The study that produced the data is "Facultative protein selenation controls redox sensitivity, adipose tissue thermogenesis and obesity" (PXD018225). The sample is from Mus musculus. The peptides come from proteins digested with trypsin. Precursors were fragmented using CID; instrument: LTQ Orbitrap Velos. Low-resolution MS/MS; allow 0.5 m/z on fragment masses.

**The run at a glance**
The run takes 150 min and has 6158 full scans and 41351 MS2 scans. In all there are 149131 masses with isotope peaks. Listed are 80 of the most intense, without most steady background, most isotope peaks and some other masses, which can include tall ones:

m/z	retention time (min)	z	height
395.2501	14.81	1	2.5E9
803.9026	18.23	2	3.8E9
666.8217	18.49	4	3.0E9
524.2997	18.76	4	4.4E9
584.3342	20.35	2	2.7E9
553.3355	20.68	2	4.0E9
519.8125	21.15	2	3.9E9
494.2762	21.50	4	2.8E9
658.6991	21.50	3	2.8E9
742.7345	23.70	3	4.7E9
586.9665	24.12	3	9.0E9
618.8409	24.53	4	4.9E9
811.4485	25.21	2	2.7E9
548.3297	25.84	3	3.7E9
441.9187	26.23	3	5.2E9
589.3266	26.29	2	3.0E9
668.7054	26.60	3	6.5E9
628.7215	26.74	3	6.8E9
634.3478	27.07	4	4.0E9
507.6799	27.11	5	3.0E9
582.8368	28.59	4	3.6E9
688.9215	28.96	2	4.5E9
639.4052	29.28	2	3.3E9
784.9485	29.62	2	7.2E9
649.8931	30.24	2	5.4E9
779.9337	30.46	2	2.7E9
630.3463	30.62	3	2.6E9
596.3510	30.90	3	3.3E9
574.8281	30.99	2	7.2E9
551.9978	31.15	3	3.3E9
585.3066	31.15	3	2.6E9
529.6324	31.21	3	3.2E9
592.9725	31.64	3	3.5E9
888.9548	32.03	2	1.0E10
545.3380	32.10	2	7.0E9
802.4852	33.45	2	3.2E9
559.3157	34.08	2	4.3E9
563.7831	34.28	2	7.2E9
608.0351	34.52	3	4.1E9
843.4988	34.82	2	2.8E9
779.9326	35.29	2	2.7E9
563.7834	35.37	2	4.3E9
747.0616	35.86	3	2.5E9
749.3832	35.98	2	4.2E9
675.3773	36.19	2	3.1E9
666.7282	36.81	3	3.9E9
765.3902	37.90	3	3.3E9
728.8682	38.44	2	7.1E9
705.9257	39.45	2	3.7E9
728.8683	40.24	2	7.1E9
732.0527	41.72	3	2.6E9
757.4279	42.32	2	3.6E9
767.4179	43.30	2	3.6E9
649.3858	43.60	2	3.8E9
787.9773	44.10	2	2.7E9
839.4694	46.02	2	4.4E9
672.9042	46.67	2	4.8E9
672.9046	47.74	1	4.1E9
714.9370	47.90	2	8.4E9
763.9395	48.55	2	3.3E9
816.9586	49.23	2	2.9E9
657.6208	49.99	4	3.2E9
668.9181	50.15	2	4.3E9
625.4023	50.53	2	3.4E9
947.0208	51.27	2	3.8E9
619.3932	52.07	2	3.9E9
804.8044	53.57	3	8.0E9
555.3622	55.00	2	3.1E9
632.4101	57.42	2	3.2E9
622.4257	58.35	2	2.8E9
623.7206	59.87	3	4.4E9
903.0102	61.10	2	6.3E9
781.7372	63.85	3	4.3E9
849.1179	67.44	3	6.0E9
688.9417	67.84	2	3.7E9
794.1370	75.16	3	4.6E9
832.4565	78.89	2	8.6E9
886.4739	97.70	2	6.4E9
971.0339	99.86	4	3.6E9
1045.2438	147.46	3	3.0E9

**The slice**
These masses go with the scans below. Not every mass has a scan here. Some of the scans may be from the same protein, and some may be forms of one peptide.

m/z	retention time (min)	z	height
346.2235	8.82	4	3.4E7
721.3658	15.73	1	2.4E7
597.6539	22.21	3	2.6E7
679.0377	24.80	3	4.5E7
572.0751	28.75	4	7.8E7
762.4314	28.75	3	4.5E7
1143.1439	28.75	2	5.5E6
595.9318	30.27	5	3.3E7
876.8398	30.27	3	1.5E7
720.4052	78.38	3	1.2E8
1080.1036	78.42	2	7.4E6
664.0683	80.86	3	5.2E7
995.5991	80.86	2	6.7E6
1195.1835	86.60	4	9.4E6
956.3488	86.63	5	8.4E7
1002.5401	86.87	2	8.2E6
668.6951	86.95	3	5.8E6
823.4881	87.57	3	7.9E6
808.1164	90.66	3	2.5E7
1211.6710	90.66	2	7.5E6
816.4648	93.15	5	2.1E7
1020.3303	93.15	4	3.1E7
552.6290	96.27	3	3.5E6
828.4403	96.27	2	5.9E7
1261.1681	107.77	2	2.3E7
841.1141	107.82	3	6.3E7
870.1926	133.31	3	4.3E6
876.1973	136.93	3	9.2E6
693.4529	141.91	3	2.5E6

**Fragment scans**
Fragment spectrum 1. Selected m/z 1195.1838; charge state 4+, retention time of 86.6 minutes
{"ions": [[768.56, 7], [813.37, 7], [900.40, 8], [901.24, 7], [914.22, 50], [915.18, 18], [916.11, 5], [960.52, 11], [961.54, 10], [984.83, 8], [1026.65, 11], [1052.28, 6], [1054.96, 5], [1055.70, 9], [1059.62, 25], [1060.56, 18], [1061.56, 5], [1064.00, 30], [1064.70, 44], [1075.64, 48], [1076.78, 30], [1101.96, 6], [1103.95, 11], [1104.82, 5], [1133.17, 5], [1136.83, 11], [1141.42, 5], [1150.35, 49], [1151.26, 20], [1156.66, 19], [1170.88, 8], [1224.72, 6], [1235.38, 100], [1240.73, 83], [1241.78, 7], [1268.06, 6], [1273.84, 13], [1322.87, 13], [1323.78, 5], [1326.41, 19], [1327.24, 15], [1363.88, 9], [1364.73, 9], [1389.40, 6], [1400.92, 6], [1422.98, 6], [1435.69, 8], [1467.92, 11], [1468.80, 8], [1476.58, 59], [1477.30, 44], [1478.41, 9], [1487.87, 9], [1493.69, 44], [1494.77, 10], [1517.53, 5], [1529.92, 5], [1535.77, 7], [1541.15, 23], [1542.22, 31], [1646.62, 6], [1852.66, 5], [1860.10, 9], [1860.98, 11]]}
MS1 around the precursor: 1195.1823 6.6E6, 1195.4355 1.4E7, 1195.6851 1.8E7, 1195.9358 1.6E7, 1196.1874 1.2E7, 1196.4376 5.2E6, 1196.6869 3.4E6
Peptide call: [TMT6plex]-APNTSLFVPLTVK[TMT6plex]PQGPSADGDVGAELTRPLDK[TMT6plex]NEVK[TMT6plex] 90%
Source protein: ATP-dependent RNA helicase SUPV3L1, mitochondrial (Supv3l1, Q80YD1)
Ion assignments:
813.37,b6
914.22,b13++
960.52,b7
984.83,y24+++
1026.65,b15++
1059.62,b8
1060.56,b8 isotope
1064.00,y15++
1075.64,y5
1076.78,y5 isotope
1103.95,b17++ or y25+++
1136.83,y26+++
1150.35,y17++
1156.66,b9
1235.38,b32+++
1273.84,y30+++
1326.41,b22++ or y21-H2O++
1363.88,y22++
1389.40,y33+++
1400.92,y8
1422.98,y34+++
1476.58,y24++
1860.10,y29++

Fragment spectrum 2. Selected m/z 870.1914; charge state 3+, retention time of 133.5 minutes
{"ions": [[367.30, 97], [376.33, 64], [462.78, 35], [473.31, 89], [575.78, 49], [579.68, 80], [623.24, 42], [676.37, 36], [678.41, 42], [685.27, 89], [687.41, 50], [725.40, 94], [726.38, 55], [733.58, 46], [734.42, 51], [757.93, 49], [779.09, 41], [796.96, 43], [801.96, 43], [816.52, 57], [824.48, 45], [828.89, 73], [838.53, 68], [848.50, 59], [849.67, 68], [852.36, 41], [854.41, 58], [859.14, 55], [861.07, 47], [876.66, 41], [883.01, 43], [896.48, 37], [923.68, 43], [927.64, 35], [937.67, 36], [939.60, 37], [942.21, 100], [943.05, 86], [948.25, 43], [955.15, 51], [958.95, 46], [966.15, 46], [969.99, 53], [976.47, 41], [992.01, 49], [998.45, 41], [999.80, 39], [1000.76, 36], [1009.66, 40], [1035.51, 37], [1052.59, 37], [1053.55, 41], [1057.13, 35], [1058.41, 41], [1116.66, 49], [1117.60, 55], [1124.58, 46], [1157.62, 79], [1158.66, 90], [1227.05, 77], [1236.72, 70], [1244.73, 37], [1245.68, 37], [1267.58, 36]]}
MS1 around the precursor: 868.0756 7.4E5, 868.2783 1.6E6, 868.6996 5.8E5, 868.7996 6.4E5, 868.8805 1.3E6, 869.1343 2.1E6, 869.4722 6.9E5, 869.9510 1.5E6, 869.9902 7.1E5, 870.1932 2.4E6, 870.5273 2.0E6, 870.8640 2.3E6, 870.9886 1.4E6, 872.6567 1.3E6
Peptide call: [TMT6plex]-D[Dehydrated]GLLDVVEALQSPLVDK[TMT6plex]K[TMT6plex] 80%; or [TMT6plex]-DGLLD[Dehydrated]VVEALQSPLVDK[TMT6plex]K[TMT6plex] 5%; or another sequence or form 15%
The doubt is over which residue is modified.
Source protein: Acyl-coenzyme A thioesterase 2, mitochondrial (Acot2, Q9QYR9)
Ion assignments (best match):
376.33,y1
725.40,b5
733.58,y2
779.09,y10++
824.48,b6
848.50,y3
923.68,b7
1052.59,b8
1057.13,y15++
1157.62,y6
1236.72,b10
1244.73,y7
1245.68,y7 isotope

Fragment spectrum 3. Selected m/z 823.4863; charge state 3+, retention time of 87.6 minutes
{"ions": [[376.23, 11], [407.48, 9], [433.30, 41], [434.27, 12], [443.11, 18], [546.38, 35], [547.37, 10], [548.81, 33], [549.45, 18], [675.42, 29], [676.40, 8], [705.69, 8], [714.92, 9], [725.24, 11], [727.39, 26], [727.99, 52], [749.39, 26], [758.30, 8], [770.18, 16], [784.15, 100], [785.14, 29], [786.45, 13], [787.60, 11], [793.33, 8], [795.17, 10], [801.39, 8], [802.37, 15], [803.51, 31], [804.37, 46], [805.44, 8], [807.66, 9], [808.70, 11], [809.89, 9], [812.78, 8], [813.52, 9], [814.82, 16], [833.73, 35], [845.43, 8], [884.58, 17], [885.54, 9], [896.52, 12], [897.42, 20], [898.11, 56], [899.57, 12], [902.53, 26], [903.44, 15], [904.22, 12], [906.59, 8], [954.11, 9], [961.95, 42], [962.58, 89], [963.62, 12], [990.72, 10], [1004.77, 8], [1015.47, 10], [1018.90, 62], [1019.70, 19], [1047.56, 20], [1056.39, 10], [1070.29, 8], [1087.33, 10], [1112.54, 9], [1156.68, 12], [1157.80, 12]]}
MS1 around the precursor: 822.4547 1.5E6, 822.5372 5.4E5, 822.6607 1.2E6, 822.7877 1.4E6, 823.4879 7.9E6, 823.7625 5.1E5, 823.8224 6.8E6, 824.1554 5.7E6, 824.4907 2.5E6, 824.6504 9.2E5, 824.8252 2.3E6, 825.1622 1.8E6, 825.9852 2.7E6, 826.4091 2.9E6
Peptide call: [TMT6plex]-K[TMT6plex]LLAPDC[Nethylmaleimide]EIVQELGK[TMT6plex] 99%
Source protein: Exosome complex component RRP40 (Exosc3, Q7TQK4)
Ion assignments:
376.23,y1
407.48,b3++
433.30,y2
434.27,y2 isotope
546.38,y3
547.37,y3 isotope
548.81,b6++
675.42,y4
676.40,y4 isotope
727.39,b8++
784.15,b9++
786.45,y5-NH3
803.51,y5
813.52,b3
833.73,b10++
884.58,b4 or y6-H2O
897.42,b11++
902.53,y6
903.44,y6 isotope
961.95,b12++
1018.90,b13++
1047.56,b14++

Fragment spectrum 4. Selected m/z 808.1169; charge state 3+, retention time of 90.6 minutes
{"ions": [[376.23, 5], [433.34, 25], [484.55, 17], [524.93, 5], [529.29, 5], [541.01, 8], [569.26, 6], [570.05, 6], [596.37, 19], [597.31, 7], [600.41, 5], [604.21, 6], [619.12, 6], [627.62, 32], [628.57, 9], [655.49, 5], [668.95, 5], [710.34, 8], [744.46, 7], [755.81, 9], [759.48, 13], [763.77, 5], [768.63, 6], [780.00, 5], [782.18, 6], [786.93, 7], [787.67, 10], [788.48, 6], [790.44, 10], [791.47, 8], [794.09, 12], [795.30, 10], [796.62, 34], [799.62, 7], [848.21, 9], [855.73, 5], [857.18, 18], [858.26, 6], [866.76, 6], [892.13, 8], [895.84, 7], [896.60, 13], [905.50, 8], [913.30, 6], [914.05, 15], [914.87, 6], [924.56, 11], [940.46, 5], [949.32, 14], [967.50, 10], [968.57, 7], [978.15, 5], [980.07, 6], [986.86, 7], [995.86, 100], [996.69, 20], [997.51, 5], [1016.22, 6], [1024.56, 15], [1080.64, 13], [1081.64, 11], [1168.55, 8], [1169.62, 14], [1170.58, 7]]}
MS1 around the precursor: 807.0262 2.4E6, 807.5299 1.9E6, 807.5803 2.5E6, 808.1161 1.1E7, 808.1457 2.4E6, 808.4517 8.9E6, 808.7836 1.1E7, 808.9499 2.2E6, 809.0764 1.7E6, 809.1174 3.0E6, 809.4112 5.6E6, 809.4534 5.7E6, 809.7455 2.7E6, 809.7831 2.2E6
Peptide call: [TMT6plex]-LQLALQALGSEEETNYGK[TMT6plex] 99%
Source protein: Liprin-beta-1 (Ppfibp1, Q8C8U0)
Ion assignments:
376.23,y1
433.34,y2
484.55,b7++
541.01,b8++
596.37,y3
597.31,y3 isotope
655.49,b4
710.34,y4
768.63,b5
848.21,b14-H2O++
857.18,b14++
896.60,b6
914.05,b15++
940.46,y6
967.50,b7 or y16-H2O++
995.86,b16++
1080.64,b8

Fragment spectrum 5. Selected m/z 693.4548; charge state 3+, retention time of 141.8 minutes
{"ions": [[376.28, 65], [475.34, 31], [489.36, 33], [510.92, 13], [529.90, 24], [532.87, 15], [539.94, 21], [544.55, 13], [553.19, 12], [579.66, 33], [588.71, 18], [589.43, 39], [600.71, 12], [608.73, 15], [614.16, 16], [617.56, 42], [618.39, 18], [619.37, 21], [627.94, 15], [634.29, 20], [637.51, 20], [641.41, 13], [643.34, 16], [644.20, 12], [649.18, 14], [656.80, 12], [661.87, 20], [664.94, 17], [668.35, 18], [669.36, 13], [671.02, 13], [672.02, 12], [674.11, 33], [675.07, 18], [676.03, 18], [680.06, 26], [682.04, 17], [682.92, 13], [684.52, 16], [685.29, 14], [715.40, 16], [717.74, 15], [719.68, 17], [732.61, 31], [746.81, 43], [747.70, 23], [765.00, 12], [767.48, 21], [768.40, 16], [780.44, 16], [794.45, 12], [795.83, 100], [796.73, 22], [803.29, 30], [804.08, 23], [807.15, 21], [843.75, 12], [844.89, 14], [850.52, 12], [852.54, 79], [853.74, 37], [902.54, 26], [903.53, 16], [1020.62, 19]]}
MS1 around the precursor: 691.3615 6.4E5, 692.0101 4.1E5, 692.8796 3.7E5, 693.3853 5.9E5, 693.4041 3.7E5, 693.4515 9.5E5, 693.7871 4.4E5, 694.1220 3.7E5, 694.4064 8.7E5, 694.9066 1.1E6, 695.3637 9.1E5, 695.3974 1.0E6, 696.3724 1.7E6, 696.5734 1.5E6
Peptide call: [TMT6plex]-LIVLVGPVGVGLNELK[TMT6plex] 99%
Source protein: MAGUK p55 subfamily member 7 (Mpp7, Q8BVD5)
Ion assignments:
376.28,y1
489.36,y2
510.92,b8++
529.90,y8++
579.66,y9++
617.56,b11++
618.39,y3
627.94,y10++
674.11,b12++
715.40,y4-NH3
732.61,y4
767.48,b5
795.83,b14++
902.54,y6
903.53,y6 isotope
1020.62,b8

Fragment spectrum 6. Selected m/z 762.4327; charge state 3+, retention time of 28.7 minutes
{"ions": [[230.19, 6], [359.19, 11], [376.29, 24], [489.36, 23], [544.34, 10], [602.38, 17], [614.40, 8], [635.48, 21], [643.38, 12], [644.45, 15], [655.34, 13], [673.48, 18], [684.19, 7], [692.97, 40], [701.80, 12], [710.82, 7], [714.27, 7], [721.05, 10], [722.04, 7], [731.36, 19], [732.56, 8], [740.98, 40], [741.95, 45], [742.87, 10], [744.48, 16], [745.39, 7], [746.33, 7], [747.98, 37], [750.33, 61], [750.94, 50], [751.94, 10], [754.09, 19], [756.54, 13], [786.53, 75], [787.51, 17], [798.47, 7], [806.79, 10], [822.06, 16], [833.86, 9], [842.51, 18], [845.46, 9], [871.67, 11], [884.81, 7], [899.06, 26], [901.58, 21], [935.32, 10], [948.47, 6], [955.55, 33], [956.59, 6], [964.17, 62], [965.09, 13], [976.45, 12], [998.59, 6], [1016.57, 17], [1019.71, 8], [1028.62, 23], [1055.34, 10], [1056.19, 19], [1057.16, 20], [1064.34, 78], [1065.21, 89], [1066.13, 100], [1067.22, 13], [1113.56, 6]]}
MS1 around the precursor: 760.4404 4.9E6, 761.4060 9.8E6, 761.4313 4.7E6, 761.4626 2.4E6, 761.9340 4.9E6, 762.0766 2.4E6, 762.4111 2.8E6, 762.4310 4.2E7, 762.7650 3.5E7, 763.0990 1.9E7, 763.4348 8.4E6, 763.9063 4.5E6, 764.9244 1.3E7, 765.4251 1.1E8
Peptide call: [TMT6plex]-EGQVTTMHRDDLALLK[TMT6plex] 99%
Source protein: ATP-dependent RNA helicase SUPV3L1, mitochondrial (Supv3l1, Q80YD1)
Ion assignments:
359.19,b1
376.29,y1
489.36,y2
544.34,b3
602.38,y3
635.48,b9++
643.38,b4
655.34,y9++
673.48,y4
692.97,b10++
721.05,y10++
744.48,b5
745.39,b5 isotope
750.33,b11++
756.54,p-H2O+++
786.53,y5
787.51,y5 isotope
806.79,b12++
822.06,y12++
842.51,b13++
845.46,b6
871.67,y13++
899.06,b14++
901.58,y6
948.47,a7
955.55,b15++
964.17,y15++
976.45,b7
998.59,y7-H2O
1016.57,y7
1113.56,b8

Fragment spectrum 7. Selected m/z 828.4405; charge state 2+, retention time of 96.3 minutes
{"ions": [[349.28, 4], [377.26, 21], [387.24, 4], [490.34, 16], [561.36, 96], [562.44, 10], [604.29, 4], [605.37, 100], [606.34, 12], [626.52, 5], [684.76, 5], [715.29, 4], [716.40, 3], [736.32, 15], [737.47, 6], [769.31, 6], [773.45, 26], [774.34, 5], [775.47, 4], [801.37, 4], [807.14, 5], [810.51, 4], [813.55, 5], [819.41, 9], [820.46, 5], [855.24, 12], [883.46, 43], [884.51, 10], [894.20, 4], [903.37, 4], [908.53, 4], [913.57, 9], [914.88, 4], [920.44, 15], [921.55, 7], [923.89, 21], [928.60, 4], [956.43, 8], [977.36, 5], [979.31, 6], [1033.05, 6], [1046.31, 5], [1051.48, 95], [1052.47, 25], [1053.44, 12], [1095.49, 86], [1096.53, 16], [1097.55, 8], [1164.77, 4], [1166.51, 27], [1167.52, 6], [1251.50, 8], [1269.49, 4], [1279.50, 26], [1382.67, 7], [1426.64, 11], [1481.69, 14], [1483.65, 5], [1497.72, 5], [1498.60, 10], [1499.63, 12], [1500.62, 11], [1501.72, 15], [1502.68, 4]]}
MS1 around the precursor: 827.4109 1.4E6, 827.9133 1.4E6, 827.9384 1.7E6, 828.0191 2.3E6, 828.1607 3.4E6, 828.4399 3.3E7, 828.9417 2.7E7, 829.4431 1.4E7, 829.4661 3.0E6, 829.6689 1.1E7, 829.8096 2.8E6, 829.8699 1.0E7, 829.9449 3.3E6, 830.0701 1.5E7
Peptide call: [TMT6plex]-FIDMFPDSSLVR 99%
Source protein: ATP-dependent RNA helicase SUPV3L1, mitochondrial (Supv3l1, Q80YD1)
Ion assignments:
349.28,a1
377.26,b1
387.24,y3
490.34,b2
561.36,y5
562.44,y5 isotope
605.37,b3
606.34,b3 isotope
736.32,b4
737.47,b4 isotope
773.45,y7
774.34,y7 isotope
819.41,p-H2O++
883.46,b5
884.51,b5 isotope
903.37,y8-NH3
920.44,y8
921.55,y8 isotope
1051.48,y9
1052.47,y9 isotope
1095.49,b7
1096.53,b7 isotope
1166.51,y10
1167.52,y10 isotope
1251.50,b9-H2O
1269.49,b9
1279.50,y11
1382.67,b10
1481.69,b11

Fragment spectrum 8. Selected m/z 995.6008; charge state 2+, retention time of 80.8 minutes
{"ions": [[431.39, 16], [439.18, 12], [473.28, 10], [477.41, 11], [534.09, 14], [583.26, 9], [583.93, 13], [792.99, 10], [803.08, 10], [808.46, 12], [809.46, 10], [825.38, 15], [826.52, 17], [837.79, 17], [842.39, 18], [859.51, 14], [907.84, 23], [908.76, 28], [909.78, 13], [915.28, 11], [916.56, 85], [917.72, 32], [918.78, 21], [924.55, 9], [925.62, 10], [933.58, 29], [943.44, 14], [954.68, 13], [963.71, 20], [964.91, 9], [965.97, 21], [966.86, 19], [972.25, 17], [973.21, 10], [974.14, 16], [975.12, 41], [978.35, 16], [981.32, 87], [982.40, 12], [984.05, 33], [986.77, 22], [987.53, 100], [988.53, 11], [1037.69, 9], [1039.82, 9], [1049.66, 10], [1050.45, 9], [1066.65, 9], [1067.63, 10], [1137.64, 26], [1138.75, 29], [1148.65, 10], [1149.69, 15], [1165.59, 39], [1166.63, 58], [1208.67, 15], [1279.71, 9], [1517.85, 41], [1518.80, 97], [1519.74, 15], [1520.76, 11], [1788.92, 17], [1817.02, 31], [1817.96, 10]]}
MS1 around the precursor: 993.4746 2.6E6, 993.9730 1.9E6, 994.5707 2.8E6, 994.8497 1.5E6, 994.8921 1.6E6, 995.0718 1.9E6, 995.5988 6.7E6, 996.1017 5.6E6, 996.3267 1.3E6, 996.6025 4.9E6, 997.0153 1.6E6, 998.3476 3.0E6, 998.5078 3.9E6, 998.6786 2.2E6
Peptide call: [TMT6plex]-SRPAAAAVLVPLC[Nethylmaleimide]LVR 90%
Source protein: Mitochondrial coenzyme A diphosphatase NUDT8 (Nudt8, Q9CR24)
Ion assignments:
473.28,b2
477.41,b8++
808.46,y6-NH3
825.38,y6
826.52,a7
837.79,y15++
908.76,b15++
924.55,y7
925.62,a8
986.77,p-H2O++
987.53,p-NH3++
1037.69,y8
1049.66,b9-NH3
1066.65,b9
1148.65,b10-NH3
1165.59,b10
1517.85,y14

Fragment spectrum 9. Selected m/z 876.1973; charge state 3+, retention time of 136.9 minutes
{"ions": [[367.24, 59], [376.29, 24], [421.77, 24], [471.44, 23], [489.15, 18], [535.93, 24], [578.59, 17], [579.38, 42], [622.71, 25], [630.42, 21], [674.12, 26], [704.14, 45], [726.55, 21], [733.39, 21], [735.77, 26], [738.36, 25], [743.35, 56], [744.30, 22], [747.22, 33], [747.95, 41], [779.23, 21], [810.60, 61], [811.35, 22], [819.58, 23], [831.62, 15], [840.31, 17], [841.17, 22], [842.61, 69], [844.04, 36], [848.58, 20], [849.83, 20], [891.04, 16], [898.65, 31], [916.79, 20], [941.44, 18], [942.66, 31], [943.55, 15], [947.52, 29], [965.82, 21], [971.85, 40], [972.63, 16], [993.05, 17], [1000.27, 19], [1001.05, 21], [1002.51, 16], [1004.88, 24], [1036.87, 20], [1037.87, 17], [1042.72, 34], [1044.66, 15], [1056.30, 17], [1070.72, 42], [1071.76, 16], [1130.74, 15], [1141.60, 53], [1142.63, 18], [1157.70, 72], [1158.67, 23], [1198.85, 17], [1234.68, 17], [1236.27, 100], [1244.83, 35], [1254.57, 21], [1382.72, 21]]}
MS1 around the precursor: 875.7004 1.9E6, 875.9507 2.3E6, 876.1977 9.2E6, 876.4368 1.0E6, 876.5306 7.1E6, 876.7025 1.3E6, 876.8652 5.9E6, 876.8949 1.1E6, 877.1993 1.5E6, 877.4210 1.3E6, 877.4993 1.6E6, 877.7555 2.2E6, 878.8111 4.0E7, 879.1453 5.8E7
Peptide call: [TMT6plex]-DGLLDVVEALQSPLVDK[TMT6plex]K[TMT6plex] 99%
Source protein: Acyl-coenzyme A thioesterase 2, mitochondrial (Acot2, Q9QYR9)
Ion assignments:
367.24,y2++
376.29,y1
579.38,y6++
726.55,b12-H2O++
733.39,y2
735.77,b12++
743.35,b5 or y9++
779.23,y10++
831.62,b14-H2O++ or y3-NH3
840.31,b14++
842.61,b6
848.58,y3
941.44,b7
942.66,y13++
947.52,y4 or b16++
1000.27,y14++
1070.72,b8
1071.76,b8 isotope
1141.60,b9 or y17++
1157.70,y6
1158.67,y6 isotope
1244.83,y7
1254.57,b10
1382.72,b11

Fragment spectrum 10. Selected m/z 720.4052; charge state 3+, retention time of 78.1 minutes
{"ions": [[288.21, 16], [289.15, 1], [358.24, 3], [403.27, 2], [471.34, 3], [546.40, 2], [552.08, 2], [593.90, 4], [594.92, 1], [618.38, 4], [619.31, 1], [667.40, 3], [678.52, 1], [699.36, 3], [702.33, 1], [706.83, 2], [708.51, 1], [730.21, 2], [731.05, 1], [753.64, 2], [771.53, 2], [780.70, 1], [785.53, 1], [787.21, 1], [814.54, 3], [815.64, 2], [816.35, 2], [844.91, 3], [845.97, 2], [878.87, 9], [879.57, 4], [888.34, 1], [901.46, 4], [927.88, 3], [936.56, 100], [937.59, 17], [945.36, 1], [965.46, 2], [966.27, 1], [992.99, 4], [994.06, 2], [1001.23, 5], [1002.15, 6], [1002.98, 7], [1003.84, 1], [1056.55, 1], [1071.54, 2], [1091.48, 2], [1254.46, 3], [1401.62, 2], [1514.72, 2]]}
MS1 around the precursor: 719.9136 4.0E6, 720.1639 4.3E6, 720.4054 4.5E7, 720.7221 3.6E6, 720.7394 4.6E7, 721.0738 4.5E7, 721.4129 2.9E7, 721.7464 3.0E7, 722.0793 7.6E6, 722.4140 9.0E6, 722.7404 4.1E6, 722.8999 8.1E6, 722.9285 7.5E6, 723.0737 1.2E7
Peptide call: [TMT6plex]-QIFPVLEC[Nethylmaleimide]K[TMT6plex]DDLR 99%
Source protein: ATP-dependent RNA helicase SUPV3L1, mitochondrial (Supv3l1, Q80YD1)
Ion assignments:
288.21,y2
358.24,b1
471.34,b2
618.38,b3
619.31,b3 isotope
814.54,b5
815.64,b5 isotope
844.91,y11++
878.87,b10++
901.46,y12++
936.56,b11++
992.99,b12++

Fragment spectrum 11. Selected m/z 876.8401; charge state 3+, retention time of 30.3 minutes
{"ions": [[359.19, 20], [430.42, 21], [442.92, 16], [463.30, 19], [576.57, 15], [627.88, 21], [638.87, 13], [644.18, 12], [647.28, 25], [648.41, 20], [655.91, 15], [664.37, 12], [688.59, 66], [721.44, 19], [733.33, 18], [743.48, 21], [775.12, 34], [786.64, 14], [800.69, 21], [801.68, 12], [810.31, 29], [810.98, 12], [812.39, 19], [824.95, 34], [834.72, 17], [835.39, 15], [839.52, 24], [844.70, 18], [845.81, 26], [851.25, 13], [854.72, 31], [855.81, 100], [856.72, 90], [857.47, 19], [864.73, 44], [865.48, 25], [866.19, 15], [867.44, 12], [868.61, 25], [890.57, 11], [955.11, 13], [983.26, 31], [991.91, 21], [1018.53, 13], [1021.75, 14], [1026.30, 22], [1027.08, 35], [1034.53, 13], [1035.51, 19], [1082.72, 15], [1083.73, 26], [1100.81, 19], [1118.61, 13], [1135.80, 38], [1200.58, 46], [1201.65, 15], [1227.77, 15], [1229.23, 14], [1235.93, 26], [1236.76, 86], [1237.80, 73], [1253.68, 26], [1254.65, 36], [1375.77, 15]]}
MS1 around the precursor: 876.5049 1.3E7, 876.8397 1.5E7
Peptide call: [TMT6plex]-EAFSGPAAGK[TMT6plex]PFHPQALSK[TMT6plex] selected as M+1 75%; or [TMT6plex]-EAFSGPAAGK[TMT6plex]PFHPQ[Deamidated]ALSK[TMT6plex] 20%
A deamidated peptide is hard to tell from a heavier isotope of the unmodified one.
Source protein: Uncharacterized protein FLJ45252 homolog (Q6PIU9)
Ion assignments (best match):
359.19,b1 or y1-NH3
463.30,y2
647.28,y4
664.37,b4
721.44,b5
775.12,y5
810.31,b12++
834.72,y11++
1026.30,y16++ or b16++
1253.68,y9

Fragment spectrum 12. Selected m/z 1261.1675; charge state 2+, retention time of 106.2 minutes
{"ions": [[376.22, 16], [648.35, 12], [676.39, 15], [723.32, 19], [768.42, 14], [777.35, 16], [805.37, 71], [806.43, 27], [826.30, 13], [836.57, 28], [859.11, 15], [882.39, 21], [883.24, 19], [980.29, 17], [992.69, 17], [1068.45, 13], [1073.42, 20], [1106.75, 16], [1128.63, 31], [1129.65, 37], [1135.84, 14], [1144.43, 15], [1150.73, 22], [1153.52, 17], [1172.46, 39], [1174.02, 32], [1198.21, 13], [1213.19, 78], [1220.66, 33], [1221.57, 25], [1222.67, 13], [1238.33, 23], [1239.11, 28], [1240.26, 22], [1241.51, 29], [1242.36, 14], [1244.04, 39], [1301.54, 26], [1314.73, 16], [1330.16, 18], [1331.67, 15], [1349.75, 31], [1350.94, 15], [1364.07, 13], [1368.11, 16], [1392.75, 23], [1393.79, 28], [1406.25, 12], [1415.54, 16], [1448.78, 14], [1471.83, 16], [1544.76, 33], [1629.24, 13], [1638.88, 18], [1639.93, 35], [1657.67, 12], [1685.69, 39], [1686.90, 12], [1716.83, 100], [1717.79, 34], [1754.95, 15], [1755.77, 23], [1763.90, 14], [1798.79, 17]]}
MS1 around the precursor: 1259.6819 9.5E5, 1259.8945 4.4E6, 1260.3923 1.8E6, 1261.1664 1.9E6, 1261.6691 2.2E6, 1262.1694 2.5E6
Peptide call: [TMT6plex]-AFC[Nethylmaleimide]EPGNVENNGVLSFIK[TMT6plex] 99%
Source protein: Tyrosine--tRNA ligase, cytoplasmic (Yars1, Q91WQ3)
Ion assignments:
376.22,y1
648.35,a3
676.39,b3
723.32,y4
777.35,a4
805.37,b4
806.43,b4 isotope
836.57,y5
859.11,y14++
992.69,y7
1073.42,b7
1106.75,y8
1144.43,a8
1172.46,b8
1220.66,y9
1221.57,y9 isotope
1301.54,b9
1331.67,y10-H2O
1349.75,y10
1350.94,y10 isotope
1415.54,b10
1448.78,y11
1685.69,b13
1716.83,y14
1717.79,y14 isotope
1798.79,b14

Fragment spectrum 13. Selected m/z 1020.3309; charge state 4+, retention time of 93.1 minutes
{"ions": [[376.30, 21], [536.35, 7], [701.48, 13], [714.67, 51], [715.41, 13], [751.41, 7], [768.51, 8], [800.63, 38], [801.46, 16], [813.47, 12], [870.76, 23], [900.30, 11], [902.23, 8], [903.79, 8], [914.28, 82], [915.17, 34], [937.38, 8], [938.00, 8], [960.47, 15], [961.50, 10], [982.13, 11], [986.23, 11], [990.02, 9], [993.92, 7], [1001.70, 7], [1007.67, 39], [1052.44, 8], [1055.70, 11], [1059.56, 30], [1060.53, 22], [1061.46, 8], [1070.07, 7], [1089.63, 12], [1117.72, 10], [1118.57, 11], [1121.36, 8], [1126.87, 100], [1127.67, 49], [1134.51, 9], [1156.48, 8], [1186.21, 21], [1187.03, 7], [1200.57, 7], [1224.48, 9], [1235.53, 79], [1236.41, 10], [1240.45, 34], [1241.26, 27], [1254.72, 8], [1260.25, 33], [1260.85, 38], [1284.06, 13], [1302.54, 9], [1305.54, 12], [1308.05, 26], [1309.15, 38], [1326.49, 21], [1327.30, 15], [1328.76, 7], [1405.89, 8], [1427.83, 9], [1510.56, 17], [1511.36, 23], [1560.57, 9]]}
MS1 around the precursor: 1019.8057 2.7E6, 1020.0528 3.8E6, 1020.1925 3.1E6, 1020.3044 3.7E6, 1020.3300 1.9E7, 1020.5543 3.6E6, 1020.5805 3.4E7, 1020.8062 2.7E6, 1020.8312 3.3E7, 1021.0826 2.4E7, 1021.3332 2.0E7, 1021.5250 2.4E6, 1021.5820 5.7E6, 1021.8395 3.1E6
Against scan 1, this peptide measures about 699.41 Da lighter. Recurring here: that scan's b6, b7, b8, b9 and b13++. Moved by the same mass, divided by the ion's charge: scan 1's y5 to 376.30 (y1 here), y8 to 701.48 (y4 here), y15++ to 714.67 (y11++ here), y17++ to 800.63 (y13++ here), y24+++ to 751.41 (y20+++ here).
Peptide call: [TMT6plex]-APNTSLFVPLTVK[TMT6plex]PQGPSADGDVGAELTRPLDK[TMT6plex] 99%
Source protein: ATP-dependent RNA helicase SUPV3L1, mitochondrial (Supv3l1, Q80YD1)
Ion assignments:
376.30,y1
536.35,y7++
701.48,y4
714.67,y11++
751.41,y20+++
800.63,y13++
813.47,b6
870.76,y21+++
903.79,y22+++
914.28,b13++
960.47,b7
961.50,b7 isotope
1007.67,y25+++
1059.56,b8
1060.53,b8 isotope
1089.63,y27+++
1117.72,y20-H2O++
1126.87,y20++ or b29+++
1156.48,b9
1200.57,y8
1240.45,b20++
1254.72,y9-NH3
1305.54,y21++
1326.49,b22++
1328.76,y10
1427.83,y11
1510.56,y25++

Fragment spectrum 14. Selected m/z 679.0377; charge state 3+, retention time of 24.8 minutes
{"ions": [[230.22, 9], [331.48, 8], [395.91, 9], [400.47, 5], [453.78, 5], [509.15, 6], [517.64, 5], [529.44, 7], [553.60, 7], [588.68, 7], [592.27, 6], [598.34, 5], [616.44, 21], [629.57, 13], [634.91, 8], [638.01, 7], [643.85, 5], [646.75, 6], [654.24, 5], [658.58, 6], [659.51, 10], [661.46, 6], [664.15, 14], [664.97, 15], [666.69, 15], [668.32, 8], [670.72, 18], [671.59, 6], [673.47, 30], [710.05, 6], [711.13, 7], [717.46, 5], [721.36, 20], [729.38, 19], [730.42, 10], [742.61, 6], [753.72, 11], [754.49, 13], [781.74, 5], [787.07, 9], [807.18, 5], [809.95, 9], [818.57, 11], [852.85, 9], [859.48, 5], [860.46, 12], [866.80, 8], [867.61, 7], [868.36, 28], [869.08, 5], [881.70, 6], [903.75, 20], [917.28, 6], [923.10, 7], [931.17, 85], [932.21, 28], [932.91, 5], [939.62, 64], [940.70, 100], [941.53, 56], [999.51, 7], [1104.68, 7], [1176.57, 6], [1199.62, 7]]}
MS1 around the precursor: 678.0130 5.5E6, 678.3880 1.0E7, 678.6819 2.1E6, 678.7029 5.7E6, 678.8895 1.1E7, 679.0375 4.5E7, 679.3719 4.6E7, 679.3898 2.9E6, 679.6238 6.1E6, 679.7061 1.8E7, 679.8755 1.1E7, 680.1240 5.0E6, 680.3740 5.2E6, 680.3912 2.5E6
Peptide call: [TMT6plex]-AVESLMAANEEK[TMT6plex]ER 99%
Source protein: Liprin-beta-1 (Ppfibp1, Q8C8U0)
Ion assignments:
331.48,y3++
395.91,y4++
529.44,b3
598.34,b4-H2O
616.44,b4
661.46,y3
729.38,b5
730.42,b5 isotope
753.72,y11++
818.57,y12++
860.46,b6
866.80,b12++
868.36,y13++
931.17,b13++
1104.68,y7

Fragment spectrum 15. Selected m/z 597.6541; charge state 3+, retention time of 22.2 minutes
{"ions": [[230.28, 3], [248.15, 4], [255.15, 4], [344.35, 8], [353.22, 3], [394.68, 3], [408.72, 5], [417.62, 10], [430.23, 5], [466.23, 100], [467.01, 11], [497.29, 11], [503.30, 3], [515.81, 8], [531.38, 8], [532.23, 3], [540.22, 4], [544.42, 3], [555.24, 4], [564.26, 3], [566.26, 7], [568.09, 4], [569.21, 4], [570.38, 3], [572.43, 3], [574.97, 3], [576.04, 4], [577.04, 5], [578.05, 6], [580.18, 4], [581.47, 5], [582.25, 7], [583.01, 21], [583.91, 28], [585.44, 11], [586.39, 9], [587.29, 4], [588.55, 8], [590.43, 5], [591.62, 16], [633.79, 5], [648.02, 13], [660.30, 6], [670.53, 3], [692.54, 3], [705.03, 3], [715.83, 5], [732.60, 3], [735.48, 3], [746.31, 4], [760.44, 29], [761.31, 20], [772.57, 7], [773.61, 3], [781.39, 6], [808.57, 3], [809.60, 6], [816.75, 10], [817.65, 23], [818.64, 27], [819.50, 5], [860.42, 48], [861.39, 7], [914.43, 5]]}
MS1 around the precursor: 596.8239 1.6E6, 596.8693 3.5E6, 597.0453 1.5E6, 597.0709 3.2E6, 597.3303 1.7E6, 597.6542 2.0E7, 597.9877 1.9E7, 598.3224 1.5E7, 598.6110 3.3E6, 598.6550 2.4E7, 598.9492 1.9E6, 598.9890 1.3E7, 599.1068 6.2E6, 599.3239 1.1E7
Peptide call: [TMT6plex]-MGIREDVTYPQPR 99%
Source protein: Alpha-ketoglutarate-dependent dioxygenase alkB homolog 3 (Alkbh3, Q8K1E6)
Ion assignments:
255.15,y2-NH3
344.35,b4++
466.23,b6++
497.29,y4
503.30,a3
515.81,b7++
531.38,b3
532.23,b3 isotope
566.26,b8++
591.62,p-H2O+++
648.02,b9++
660.30,y5
715.83,y12++
760.44,b11++
860.42,y7
861.39,y7 isotope

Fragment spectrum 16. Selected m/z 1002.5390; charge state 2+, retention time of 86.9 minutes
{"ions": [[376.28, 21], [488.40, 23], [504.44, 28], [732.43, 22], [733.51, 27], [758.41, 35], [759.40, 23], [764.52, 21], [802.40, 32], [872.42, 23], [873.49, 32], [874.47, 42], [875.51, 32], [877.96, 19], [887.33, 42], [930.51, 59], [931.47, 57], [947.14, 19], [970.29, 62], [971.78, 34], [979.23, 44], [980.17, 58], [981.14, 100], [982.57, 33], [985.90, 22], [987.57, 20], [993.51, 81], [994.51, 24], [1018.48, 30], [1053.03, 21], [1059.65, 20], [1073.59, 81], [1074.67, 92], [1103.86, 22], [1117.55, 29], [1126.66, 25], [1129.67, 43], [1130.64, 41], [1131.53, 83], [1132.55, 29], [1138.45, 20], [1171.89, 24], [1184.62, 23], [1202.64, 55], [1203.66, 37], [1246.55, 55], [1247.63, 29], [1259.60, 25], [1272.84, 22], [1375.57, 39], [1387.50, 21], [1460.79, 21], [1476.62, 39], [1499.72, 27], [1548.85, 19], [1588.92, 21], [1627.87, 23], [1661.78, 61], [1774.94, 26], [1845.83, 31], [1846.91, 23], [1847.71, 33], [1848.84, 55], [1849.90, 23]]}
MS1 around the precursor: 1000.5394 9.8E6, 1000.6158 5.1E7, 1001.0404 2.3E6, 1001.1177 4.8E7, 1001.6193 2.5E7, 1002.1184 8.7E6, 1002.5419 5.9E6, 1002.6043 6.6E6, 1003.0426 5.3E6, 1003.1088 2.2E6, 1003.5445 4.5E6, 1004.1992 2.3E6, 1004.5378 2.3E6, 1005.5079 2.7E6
Peptide call: [TMT6plex]-LNATEEMLQQELLSR 99%
Source protein: Liprin-beta-1 (Ppfibp1, Q8C8U0)
Ion assignments:
488.40,y4
758.41,b5
759.40,b5 isotope
873.49,y7
887.33,b6
993.51,p-H2O++
1018.48,b7
1117.55,y9
1131.53,b8
1132.55,b8 isotope
1246.55,y10
1247.63,y10 isotope
1259.60,b9
1375.57,y11
1387.50,b10
1476.62,y12
1499.72,b11-NH3
1661.78,y14

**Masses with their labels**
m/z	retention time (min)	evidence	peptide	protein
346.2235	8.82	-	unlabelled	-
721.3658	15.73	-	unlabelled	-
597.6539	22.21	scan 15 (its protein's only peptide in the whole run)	[TMT6plex]-MGIREDVTYPQPR	Alkbh3 (rests on one peptide)
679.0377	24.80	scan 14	[TMT6plex]-AVESLMAANEEK[TMT6plex]ER	Ppfibp1
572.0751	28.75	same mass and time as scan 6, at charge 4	[TMT6plex]-EGQVTTMHRDDLALLK[TMT6plex]	Supv3l1
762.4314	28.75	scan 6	[TMT6plex]-EGQVTTMHRDDLALLK[TMT6plex]	Supv3l1
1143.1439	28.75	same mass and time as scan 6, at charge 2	[TMT6plex]-EGQVTTMHRDDLALLK[TMT6plex]	Supv3l1
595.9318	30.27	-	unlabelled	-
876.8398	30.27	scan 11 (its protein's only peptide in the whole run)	[TMT6plex]-EAFSGPAAGK[TMT6plex]PFHPQALSK[TMT6plex] selected as M+1 (uncertain)	Uncharacterized protein FLJ45252 homolog (Q6PIU9) (rests on one peptide)
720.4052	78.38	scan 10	[TMT6plex]-QIFPVLEC[Nethylmaleimide]K[TMT6plex]DDLR	Supv3l1
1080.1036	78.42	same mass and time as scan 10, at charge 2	[TMT6plex]-QIFPVLEC[Nethylmaleimide]K[TMT6plex]DDLR	Supv3l1
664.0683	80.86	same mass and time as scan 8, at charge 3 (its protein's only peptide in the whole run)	[TMT6plex]-SRPAAAAVLVPLC[Nethylmaleimide]LVR	Nudt8 (rests on one peptide)
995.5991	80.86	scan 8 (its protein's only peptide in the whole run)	[TMT6plex]-SRPAAAAVLVPLC[Nethylmaleimide]LVR	Nudt8 (rests on one peptide)
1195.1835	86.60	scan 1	[TMT6plex]-APNTSLFVPLTVK[TMT6plex]PQGPSADGDVGAELTRPLDK[TMT6plex]NEVK[TMT6plex]	Supv3l1
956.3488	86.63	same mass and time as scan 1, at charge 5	[TMT6plex]-APNTSLFVPLTVK[TMT6plex]PQGPSADGDVGAELTRPLDK[TMT6plex]NEVK[TMT6plex]	Supv3l1
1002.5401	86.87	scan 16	[TMT6plex]-LNATEEMLQQELLSR	Ppfibp1
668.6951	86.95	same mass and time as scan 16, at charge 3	[TMT6plex]-LNATEEMLQQELLSR	Ppfibp1
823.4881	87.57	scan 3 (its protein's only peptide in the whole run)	[TMT6plex]-K[TMT6plex]LLAPDC[Nethylmaleimide]EIVQELGK[TMT6plex]	Exosc3 (rests on one peptide)
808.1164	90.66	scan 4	[TMT6plex]-LQLALQALGSEEETNYGK[TMT6plex]	Ppfibp1
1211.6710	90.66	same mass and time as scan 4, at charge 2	[TMT6plex]-LQLALQALGSEEETNYGK[TMT6plex]	Ppfibp1
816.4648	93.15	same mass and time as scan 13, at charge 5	[TMT6plex]-APNTSLFVPLTVK[TMT6plex]PQGPSADGDVGAELTRPLDK[TMT6plex]	Supv3l1
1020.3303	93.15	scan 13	[TMT6plex]-APNTSLFVPLTVK[TMT6plex]PQGPSADGDVGAELTRPLDK[TMT6plex]	Supv3l1
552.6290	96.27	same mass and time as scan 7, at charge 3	[TMT6plex]-FIDMFPDSSLVR	Supv3l1
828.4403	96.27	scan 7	[TMT6plex]-FIDMFPDSSLVR	Supv3l1
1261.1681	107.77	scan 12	[TMT6plex]-AFC[Nethylmaleimide]EPGNVENNGVLSFIK[TMT6plex]	Yars1
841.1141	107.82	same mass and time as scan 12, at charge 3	[TMT6plex]-AFC[Nethylmaleimide]EPGNVENNGVLSFIK[TMT6plex]	Yars1
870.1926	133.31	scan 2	[TMT6plex]-D[Dehydrated]GLLDVVEALQSPLVDK[TMT6plex]K[TMT6plex] (site uncertain)	Acot2
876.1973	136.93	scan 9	[TMT6plex]-DGLLDVVEALQSPLVDK[TMT6plex]K[TMT6plex]	Acot2
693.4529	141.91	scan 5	[TMT6plex]-LIVLVGPVGVGLNELK[TMT6plex]	Mpp7

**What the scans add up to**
- Scans 1, 6, 7, 10 and 13: 5 peptides of ATP-dependent RNA helicase SUPV3L1, mitochondrial (Supv3l1, Q80YD1). These scans cover residues 58-94, 168-180, 480-495 and 645-656 of its 779 residues.
- Scans 4, 14 and 16: 3 peptides of Liprin-beta-1 (Ppfibp1, Q8C8U0). These scans cover residues 148-162, 280-293 and 660-677 of its 969 residues.